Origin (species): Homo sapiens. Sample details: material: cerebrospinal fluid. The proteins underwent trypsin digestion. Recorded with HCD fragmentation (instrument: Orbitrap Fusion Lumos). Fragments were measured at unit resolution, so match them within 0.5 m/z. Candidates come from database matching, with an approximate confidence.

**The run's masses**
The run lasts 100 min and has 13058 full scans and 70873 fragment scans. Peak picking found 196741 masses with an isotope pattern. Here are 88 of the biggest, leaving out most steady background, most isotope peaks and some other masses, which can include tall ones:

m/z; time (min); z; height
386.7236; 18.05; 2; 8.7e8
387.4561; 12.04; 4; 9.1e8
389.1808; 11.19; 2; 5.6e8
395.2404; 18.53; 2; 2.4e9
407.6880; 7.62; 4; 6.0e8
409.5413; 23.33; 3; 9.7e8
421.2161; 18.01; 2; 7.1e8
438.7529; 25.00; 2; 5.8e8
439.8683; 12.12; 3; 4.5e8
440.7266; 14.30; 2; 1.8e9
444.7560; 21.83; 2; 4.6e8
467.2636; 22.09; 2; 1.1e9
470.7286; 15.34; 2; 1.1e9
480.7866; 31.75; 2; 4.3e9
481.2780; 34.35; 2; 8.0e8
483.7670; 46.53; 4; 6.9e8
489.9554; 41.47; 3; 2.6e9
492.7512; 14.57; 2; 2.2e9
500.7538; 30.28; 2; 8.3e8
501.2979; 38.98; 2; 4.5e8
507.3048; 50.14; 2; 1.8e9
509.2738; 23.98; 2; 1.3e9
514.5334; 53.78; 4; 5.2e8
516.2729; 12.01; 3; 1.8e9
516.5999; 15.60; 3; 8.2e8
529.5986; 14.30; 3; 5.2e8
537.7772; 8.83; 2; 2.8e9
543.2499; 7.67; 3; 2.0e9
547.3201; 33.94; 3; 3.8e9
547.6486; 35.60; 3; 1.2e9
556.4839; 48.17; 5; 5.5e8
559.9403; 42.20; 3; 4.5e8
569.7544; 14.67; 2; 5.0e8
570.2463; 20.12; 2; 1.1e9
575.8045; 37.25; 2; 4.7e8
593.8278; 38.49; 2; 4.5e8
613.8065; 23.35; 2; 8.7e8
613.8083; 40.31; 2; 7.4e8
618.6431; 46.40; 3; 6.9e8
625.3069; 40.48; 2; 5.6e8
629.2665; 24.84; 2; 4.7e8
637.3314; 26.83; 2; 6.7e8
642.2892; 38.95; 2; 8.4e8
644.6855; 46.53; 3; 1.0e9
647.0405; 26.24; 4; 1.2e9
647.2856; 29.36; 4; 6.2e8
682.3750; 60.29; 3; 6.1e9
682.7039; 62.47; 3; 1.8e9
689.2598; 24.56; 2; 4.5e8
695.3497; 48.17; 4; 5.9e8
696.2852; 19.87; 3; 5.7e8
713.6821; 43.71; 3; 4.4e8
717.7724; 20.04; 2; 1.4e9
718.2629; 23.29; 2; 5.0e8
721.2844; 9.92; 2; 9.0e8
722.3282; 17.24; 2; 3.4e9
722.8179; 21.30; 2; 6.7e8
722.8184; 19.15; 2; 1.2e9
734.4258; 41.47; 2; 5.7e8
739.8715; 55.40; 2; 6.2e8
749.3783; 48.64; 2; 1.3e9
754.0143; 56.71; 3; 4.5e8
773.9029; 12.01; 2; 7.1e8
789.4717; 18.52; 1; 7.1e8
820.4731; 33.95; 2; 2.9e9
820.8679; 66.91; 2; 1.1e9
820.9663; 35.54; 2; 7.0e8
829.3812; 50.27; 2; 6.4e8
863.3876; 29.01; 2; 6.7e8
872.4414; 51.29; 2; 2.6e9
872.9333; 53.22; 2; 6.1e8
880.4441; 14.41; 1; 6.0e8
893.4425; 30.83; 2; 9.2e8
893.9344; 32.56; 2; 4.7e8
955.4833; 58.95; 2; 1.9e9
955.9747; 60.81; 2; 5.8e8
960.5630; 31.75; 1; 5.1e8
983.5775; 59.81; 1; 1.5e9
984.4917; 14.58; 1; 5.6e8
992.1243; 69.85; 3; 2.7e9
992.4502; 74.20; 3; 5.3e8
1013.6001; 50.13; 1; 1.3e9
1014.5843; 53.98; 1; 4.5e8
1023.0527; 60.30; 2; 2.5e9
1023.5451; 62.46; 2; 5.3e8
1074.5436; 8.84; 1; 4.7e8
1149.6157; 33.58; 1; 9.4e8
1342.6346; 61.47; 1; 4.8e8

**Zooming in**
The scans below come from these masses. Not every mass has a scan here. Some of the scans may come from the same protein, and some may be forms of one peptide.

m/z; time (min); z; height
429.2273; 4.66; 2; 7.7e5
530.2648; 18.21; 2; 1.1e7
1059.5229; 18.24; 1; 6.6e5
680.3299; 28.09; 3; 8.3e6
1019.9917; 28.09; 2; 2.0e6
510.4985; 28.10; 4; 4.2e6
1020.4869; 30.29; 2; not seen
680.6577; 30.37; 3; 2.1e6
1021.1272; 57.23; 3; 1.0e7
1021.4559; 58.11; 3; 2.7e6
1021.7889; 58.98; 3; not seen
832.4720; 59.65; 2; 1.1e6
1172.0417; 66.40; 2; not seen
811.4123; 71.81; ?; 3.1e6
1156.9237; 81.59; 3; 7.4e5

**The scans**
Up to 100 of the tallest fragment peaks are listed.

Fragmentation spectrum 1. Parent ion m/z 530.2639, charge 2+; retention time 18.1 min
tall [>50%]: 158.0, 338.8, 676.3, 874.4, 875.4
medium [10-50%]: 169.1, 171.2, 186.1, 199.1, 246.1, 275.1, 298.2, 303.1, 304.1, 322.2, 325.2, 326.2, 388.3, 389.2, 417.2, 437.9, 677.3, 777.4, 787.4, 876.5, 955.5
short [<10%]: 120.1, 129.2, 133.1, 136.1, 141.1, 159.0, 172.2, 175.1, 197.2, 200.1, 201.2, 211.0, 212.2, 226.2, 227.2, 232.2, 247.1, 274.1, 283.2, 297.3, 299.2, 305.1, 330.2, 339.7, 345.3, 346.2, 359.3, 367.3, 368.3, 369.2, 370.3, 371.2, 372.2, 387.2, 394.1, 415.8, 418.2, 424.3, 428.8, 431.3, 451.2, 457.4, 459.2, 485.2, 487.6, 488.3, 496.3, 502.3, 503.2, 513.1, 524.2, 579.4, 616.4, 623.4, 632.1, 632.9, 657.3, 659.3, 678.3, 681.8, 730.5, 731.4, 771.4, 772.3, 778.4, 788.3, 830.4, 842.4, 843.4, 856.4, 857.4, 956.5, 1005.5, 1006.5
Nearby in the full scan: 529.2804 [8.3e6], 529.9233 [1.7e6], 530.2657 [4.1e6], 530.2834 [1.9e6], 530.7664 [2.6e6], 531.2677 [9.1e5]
Proposed peptide: NAPTPQEFR, probability 0.99
Ions assigned: y1 = 175.1, y2 = 322.2, y3 = 451.2, y5 = 676.3, y5^2 = 338.8, y6 = 777.4, y6^2 = 389.2, y7 = 874.4, y7^2 = 437.9, b2 = 186.1, b3 = 283.2, y2-H2O = 304.1, y5-NH3 = 659.3, y7-H2O = 856.4, b2-NH3 = 169.1, a2 = 158.0, immonium F = 120.1, y5 13C = 677.3, y6 13C = 778.4, y7 13C = 875.4

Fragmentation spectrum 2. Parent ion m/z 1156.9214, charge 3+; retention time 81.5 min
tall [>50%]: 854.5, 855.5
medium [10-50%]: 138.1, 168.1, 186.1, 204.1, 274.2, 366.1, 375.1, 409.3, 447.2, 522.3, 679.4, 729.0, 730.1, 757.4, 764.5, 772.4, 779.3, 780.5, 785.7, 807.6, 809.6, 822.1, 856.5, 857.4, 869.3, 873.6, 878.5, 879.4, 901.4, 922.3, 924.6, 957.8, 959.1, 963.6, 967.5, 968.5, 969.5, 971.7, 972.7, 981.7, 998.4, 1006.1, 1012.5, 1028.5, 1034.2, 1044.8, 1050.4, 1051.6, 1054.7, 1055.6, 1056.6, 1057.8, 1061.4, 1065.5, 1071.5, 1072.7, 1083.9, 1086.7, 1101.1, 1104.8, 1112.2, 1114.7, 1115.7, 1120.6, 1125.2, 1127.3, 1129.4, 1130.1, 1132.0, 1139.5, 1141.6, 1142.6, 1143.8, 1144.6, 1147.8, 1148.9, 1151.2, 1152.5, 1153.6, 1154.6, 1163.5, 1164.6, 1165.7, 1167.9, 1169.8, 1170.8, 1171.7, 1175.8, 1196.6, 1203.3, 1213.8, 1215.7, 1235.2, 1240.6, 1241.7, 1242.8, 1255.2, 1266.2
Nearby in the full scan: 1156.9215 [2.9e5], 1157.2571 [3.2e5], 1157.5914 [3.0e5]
Proposed peptide: NAPTPQ[Deamidated]EFREGEDAVIVC[Carbamidomethyl]DVVSSLPPTIIWK, probability 0.70; or NAPTPQEFR[Deamidated]EGEDAVIVC[Carbamidomethyl]DVVSSLPPTIIWK, probability 0.05; or NAPTPQEFREGEDAVIVC[Carbamidomethyl]DVVSSLPPTIIWK isolated at M+1, probability 0.05; or other, probability 0.20
Ions assigned, taking the likeliest candidate: y6 = 757.4, y7 = 854.5, y8 = 967.5, y9 = 1054.7, y10 = 1141.6, y11 = 1240.6, y17^2 = 963.6, b2 = 186.1, b12^2 = 679.4, b14^2 = 772.4, b15^2 = 822.1, b16^2 = 878.5, b19^2 = 1065.5, b21^2 = 1164.6, b2-H2O = 168.1, b10-H2O = 1153.6, precursor-H2O^3 = 1151.2, y7 13C = 855.5, y10 13C = 1142.6, b10-H2O 13C = 1154.6

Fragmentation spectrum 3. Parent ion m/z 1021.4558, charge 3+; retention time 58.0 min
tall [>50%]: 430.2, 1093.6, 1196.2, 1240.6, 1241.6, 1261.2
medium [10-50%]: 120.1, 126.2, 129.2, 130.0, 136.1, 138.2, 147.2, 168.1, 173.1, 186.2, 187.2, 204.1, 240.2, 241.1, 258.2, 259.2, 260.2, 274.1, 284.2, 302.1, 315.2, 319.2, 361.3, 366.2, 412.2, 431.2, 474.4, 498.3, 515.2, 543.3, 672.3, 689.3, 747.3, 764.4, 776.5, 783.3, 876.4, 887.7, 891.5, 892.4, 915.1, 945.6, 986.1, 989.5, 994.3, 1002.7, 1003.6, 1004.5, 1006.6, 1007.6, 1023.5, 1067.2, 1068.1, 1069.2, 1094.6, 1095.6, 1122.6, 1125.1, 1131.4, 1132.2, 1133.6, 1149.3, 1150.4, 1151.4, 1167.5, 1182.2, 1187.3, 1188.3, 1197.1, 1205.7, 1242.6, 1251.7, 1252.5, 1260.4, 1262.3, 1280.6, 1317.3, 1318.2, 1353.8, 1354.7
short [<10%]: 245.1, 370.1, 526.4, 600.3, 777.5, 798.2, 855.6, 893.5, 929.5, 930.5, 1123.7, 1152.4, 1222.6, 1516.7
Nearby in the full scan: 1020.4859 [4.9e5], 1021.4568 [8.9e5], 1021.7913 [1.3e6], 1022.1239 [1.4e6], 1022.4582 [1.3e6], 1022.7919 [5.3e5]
Proposed peptide: DGEQIEQ[Deamidated]EEDDEKYIFSDDSSQLTIK, probability 0.90
Ions assigned: y1 = 147.2, y2 = 260.2, y3 = 361.3, y4 = 474.4, y6 = 689.3, y7 = 776.5, y8 = 891.5, y9 = 1006.6, y10 = 1093.6, y11 = 1240.6, y12 = 1353.8, y13 = 1516.7, y15^2 = 887.7, y17^2 = 1002.7, y18^2 = 1067.2, y20^2 = 1196.2, y21^2 = 1260.4, y22^2 = 1317.3, b2 = 173.1, b3 = 302.1, b4 = 430.2, b5 = 543.3, b6 = 672.3, b14^2 = 855.6, y9-NH3 = 989.5, y21-H2O^2 = 1251.7, b3-H2O = 284.2, b4-H2O = 412.2, b7-H2O = 783.3, a3 = 274.1, a5 = 515.2, y11-H2O or b21-NH3^2 = 1222.6, immonium F = 120.1, immonium Y = 136.1, b4 13C = 431.2, y7 13C = 777.5, y8 13C = 892.4, y9 13C = 1007.6, y10 13C = 1094.6, y11 13C = 1241.6, y12 13C = 1354.7

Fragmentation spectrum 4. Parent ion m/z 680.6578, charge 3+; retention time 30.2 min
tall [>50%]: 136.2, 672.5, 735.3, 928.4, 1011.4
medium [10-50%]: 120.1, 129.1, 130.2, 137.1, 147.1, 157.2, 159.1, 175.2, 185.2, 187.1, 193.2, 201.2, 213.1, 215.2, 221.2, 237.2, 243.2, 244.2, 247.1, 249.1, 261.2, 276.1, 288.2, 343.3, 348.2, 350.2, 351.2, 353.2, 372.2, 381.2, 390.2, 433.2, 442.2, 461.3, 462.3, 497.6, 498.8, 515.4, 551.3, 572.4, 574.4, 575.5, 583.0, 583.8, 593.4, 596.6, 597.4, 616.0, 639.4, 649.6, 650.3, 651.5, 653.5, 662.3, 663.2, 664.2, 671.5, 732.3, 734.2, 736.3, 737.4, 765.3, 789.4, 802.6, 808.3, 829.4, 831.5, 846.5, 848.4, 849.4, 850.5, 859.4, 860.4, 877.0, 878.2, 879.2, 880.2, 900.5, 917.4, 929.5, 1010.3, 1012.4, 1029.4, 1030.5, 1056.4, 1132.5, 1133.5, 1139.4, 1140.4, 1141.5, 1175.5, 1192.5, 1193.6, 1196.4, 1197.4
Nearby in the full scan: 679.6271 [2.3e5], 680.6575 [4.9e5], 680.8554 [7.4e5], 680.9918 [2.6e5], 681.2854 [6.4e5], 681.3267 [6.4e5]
Proposed peptide: unidentified

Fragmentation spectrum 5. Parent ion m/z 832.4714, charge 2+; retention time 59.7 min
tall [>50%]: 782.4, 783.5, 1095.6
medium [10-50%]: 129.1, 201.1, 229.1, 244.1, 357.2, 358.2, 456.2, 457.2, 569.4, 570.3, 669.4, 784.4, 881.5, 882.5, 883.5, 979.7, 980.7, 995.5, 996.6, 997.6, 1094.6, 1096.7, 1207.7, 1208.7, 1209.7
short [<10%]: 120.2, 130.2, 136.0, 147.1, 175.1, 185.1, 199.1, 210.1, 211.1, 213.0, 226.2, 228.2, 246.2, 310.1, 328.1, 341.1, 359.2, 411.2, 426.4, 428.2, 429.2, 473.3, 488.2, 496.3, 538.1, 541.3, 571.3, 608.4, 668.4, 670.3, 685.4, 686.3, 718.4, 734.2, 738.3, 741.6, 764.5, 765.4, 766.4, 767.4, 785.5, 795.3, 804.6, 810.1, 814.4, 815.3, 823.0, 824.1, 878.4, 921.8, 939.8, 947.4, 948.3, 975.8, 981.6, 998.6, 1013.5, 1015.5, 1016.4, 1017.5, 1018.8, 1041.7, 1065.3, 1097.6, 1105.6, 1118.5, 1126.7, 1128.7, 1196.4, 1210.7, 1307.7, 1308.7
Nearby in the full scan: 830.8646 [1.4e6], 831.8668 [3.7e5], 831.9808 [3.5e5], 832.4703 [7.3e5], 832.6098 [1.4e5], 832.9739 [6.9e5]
Proposed peptide: DIQVIVNVPPTIQ[Deamidated]AR, probability 0.95
Ions assigned: y1 = 175.1, y2 = 246.2, y4 = 488.2, y6 = 686.3, y7 = 783.5, y8 = 882.5, y9 = 996.6, y10 = 1095.6, y11 = 1208.7, y12 = 1307.7, y13^2 = 718.4, b2 = 229.1, b3 = 357.2, b4 = 456.2, b5 = 569.4, b7 = 782.4, b8 = 881.5, y2-H2O = 228.2, y6-NH3 = 669.4, y7-NH3 = 766.4, b2-H2O = 211.1, b7-H2O = 764.5, a2 = 201.1, a4 = 428.2, a5 = 541.3, b7-NH3 or y7-H2O = 765.4, y6-NH3 13C = 670.3, y7-NH3 13C = 767.4, y7 13C = 784.4, y8 13C = 883.5, y9 13C = 997.6, y10 13C = 1096.7, y11 13C = 1209.7, y12 13C = 1308.7

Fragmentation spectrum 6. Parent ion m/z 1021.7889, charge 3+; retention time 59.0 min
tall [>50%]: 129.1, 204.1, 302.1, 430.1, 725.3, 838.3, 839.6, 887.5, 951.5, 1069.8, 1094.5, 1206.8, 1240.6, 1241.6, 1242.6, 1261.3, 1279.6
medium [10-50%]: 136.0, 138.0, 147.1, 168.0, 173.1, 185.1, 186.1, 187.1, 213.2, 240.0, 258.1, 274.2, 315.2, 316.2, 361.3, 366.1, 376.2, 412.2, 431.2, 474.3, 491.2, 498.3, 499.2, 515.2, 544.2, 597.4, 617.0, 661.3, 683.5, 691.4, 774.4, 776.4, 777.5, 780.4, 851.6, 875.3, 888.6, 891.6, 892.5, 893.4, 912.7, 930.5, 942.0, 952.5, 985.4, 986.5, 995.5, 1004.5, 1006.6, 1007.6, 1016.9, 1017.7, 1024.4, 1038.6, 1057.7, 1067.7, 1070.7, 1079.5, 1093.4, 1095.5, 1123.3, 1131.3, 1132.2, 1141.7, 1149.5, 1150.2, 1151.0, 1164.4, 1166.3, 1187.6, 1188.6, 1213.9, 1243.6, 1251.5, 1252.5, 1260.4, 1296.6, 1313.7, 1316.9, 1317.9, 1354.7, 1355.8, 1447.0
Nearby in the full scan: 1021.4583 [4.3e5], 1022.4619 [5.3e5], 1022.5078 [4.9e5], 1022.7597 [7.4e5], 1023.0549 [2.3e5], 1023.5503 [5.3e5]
Proposed peptide: DGEQIEQEEDDEKYIFSDDSSQ[Deamidated]LTIK isolated at M+1, probability 0.55; or DGEQIEQ[Deamidated]EEDDEKYIFSDDSSQLTIK isolated at M+1, probability 0.30; or other, probability 0.15
Ions assigned, taking the likeliest candidate: y1 = 147.1, y3 = 361.3, y4 = 474.3, y7 = 777.5, y9 = 1007.6, y10 = 1094.5, y11 = 1241.6, y12 = 1354.7, y18^2 = 1067.7, y19^2 = 1132.2, b2 = 173.1, b3 = 302.1, b4 = 430.1, y1-H2O = 129.1, b4-H2O = 412.2, a3 = 274.2, immonium Y = 136.0, y10 13C = 1095.5, y11 13C = 1242.6, y12 13C = 1355.8

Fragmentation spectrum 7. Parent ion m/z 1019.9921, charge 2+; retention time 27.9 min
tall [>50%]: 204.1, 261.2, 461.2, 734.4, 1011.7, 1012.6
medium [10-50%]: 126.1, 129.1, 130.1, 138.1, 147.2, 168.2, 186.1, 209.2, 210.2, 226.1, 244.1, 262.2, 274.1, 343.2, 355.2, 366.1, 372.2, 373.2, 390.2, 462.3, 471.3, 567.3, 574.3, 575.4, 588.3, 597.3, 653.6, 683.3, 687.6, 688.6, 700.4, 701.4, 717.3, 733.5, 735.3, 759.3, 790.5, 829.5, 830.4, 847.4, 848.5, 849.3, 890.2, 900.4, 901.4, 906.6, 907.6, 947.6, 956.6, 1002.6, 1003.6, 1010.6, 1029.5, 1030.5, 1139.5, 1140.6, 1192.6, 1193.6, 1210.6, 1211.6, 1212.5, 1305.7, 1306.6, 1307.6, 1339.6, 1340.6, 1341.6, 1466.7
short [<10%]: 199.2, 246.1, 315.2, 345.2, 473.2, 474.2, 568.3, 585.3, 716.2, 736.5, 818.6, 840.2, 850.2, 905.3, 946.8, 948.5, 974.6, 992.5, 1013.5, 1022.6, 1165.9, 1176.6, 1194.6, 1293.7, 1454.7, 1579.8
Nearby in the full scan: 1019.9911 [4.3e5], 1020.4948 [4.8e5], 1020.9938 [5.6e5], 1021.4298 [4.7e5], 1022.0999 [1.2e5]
Proposed peptide: KVDKNDEAEYIC[Carbamidomethyl]IAENK, probability 0.99
Ions assigned: y1 = 147.2, y2 = 261.2, y3 = 390.2, y4 = 461.2, y5 = 574.3, y6 = 734.4, y7 = 847.4, y8 = 1010.6, y9 = 1139.5, y10 = 1210.6, y11 = 1339.6, y12 = 1454.7, y15^2 = 906.6, b3 = 343.2, b4 = 471.3, b5 = 585.3, b6 = 700.4, b7 = 829.5, b8 = 900.4, b9 = 1029.5, b10 = 1192.6, b11 = 1305.7, y1-H2O = 129.1, y2-NH3 = 244.1, y3-H2O = 372.2, y6-NH3 = 717.3, y8-H2O = 992.5, y10-NH3 = 1193.6, b2-H2O = 210.2, b5-H2O = 567.3, b6-NH3 = 683.3, a3 = 315.2, y4 13C = 462.3, y5 13C = 575.4, y6 13C = 735.3, y10-NH3 13C = 1194.6, b11 13C = 1306.6, y11 13C = 1340.6

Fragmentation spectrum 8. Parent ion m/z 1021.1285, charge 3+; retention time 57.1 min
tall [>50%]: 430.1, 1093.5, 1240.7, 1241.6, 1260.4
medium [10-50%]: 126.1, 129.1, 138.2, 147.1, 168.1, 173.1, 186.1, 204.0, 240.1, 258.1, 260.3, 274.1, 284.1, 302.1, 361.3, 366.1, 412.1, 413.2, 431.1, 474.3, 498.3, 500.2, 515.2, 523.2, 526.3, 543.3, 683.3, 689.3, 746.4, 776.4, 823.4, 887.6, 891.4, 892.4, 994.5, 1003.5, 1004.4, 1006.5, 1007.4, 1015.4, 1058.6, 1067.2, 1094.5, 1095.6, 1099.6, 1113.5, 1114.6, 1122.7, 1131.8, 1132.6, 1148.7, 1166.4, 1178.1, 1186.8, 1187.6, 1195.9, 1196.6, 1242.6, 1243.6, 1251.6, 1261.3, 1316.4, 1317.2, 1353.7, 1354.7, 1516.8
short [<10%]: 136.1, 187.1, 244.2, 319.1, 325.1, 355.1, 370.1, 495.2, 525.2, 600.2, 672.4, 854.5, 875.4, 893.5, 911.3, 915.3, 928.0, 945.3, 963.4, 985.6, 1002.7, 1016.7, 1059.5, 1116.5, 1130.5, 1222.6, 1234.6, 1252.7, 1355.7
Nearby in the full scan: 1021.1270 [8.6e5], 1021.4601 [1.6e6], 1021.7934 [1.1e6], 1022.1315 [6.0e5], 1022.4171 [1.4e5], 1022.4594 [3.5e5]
Against scan 3, this peptide measures about 0.98 Da lighter. The peaks in common include scan 3's y11, y12, y13, y15^2, y17^2, y18^2, y20^2 and y21^2.
Proposed peptide: DGEQIEQEEDDEKYIFSDDSSQLTIK, probability 0.99
Ions assigned: y1 = 147.1, y2 = 260.3, y3 = 361.3, y4 = 474.3, y6 = 689.3, y7 = 776.4, y8 = 891.4, y9 = 1006.5, y10 = 1093.5, y11 = 1240.7, y12 = 1353.7, y13 = 1516.8, y15^2 = 887.6, y16^2 = 945.3, y17^2 = 1002.7, y18^2 = 1067.2, y19^2 = 1131.8, y20^2 = 1195.9, y21^2 = 1260.4, b2 = 173.1, b3 = 302.1, b4 = 430.1, b5 = 543.3, b6 = 672.4, y11-H2O = 1222.6, b3-H2O = 284.1, b5-H2O = 525.2, b20-H2O^2 = 1178.1, a3 = 274.1, b15^2 or b8-H2O = 911.3, precursor-H2O^3 = 1015.4, immonium Y = 136.1, b4 13C = 431.1, y8 13C = 892.4, y10 13C = 1094.5, y11 13C = 1241.6, y12 13C = 1354.7

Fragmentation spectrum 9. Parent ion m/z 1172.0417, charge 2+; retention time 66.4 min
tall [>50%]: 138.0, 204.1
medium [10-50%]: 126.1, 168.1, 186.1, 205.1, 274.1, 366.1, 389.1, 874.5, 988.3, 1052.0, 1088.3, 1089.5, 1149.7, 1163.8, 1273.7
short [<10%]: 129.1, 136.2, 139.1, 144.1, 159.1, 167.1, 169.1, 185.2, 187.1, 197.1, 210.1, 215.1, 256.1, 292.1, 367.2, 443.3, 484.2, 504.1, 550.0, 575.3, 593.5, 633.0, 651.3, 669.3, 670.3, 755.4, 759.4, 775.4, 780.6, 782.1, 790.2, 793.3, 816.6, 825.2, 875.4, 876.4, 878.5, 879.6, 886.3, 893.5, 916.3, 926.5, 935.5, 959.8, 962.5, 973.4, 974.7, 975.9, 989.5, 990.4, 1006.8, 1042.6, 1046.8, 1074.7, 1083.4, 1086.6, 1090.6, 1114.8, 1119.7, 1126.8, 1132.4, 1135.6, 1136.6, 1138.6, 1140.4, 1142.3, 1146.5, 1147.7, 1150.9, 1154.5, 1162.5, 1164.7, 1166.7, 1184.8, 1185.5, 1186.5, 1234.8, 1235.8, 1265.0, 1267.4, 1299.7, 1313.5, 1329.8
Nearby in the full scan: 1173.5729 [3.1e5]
Proposed peptide: SLDWNAEYEVYVVAENQQ[Deamidated]GK, probability 0.55; or SLDWNAEYEVYVVAENQ[Deamidated]QGK, probability 0.20; or SLDWNAEYEVYVVAEN[Deamidated]QQGK, probability 0.15
The doubt is over which residue is modified.
Ions assigned, taking the likeliest candidate: y2 = 204.1, y5 = 575.3, y7 = 775.4, y8 = 874.5, y9 = 973.4, y10 = 1136.6, y11 = 1235.8, y1-H2O = 129.1, y2-H2O = 186.1, y4-H2O = 443.3, b4-H2O = 484.2, b6-H2O = 669.3, b8-NH3 = 962.5, immonium Y = 136.2, immonium W = 159.1, y8 13C = 875.4

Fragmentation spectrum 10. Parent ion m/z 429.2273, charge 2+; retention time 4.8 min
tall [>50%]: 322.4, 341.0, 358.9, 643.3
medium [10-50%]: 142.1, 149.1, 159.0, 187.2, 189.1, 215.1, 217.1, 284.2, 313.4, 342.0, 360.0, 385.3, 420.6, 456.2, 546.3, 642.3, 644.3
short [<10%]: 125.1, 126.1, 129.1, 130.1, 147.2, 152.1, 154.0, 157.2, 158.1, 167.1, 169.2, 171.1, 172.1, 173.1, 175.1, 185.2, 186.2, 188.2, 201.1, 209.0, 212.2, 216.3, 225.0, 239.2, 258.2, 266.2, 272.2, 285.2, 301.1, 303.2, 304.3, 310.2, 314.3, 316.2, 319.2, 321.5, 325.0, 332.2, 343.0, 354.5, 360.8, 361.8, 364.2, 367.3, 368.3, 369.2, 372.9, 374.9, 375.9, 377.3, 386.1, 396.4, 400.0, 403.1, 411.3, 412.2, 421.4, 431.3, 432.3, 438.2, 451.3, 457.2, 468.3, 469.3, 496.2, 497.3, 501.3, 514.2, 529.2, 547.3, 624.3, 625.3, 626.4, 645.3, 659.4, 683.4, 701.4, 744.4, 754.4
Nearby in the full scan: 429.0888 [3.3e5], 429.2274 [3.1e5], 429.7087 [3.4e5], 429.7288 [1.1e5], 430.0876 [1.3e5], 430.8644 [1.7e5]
Proposed peptide: LTPNQ[Deamidated]QR, probability 0.80; or LTPN[Deamidated]QQR, probability 0.10; or LTPNQQ[Deamidated]R, probability 0.05
The doubt is over which residue is modified.
Ions assigned, taking the likeliest candidate: y1 = 175.1, y2 = 303.2, y3 = 432.3, y4 = 546.3, y5 = 643.3, y5^2 = 322.4, y6 = 744.4, b2 = 215.1, b6 = 683.4, a2 = 187.2, a3 = 284.2, precursor-H2O^2 = 420.6, y4 13C = 547.3, y5 13C = 644.3

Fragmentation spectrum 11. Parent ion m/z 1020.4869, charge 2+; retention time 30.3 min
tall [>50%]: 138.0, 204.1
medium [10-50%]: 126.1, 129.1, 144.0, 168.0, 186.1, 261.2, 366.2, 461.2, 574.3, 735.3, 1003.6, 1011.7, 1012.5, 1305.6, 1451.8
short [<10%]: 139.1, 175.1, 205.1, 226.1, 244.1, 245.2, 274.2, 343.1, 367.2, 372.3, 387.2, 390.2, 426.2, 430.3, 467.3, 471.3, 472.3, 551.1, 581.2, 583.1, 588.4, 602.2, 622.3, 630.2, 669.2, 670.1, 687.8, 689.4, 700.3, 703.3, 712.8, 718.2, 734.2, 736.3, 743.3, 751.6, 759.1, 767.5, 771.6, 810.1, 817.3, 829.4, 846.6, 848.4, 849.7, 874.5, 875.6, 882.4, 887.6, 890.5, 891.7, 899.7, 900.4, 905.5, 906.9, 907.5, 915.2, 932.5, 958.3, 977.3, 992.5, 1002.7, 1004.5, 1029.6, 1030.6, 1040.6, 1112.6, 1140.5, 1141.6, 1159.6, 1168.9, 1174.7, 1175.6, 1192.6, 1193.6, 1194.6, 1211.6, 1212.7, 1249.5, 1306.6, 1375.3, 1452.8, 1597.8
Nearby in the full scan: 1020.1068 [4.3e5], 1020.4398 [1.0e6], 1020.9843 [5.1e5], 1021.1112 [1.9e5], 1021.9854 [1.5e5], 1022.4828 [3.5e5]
Proposed peptide: not identified

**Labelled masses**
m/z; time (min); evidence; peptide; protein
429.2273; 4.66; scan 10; LTPNQ[Deamidated]QR (site uncertain); NCAM1
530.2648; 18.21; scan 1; NAPTPQEFR; NCAM1
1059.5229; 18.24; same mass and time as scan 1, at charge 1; NAPTPQEFR; NCAM1
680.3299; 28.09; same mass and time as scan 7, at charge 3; KVDKNDEAEYIC[Carbamidomethyl]IAENK; NCAM1
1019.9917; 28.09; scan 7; KVDKNDEAEYIC[Carbamidomethyl]IAENK; NCAM1
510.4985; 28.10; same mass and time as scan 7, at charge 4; KVDKNDEAEYIC[Carbamidomethyl]IAENK; NCAM1
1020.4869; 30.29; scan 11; not assigned; -
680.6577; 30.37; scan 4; not assigned; -
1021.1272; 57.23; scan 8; DGEQIEQEEDDEKYIFSDDSSQLTIK; NCAM1
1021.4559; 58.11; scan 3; DGEQIEQ[Deamidated]EEDDEKYIFSDDSSQLTIK; NCAM1
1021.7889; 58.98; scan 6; DGEQIEQEEDDEKYIFSDDSSQ[Deamidated]LTIK isolated at M+1 (uncertain); NCAM1
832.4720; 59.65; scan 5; DIQVIVNVPPTIQ[Deamidated]AR; NCAM1
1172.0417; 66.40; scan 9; SLDWNAEYEVYVVAENQQ[Deamidated]GK (site uncertain); NCAM1
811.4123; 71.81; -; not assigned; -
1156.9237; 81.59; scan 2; NAPTPQ[Deamidated]EFREGEDAVIVC[Carbamidomethyl]DVVSSLPPTIIWK (modification uncertain); NCAM1

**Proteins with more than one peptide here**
- Scans 1, 2, 3, 5, 6, 7, 8, 9 and 10: 7 peptides of Neural cell adhesion molecule 1 (NCAM1, P13591). These scans cover residues 62-68, 122-152, 203-217, 250-292 and 673-692 of its 858 residues.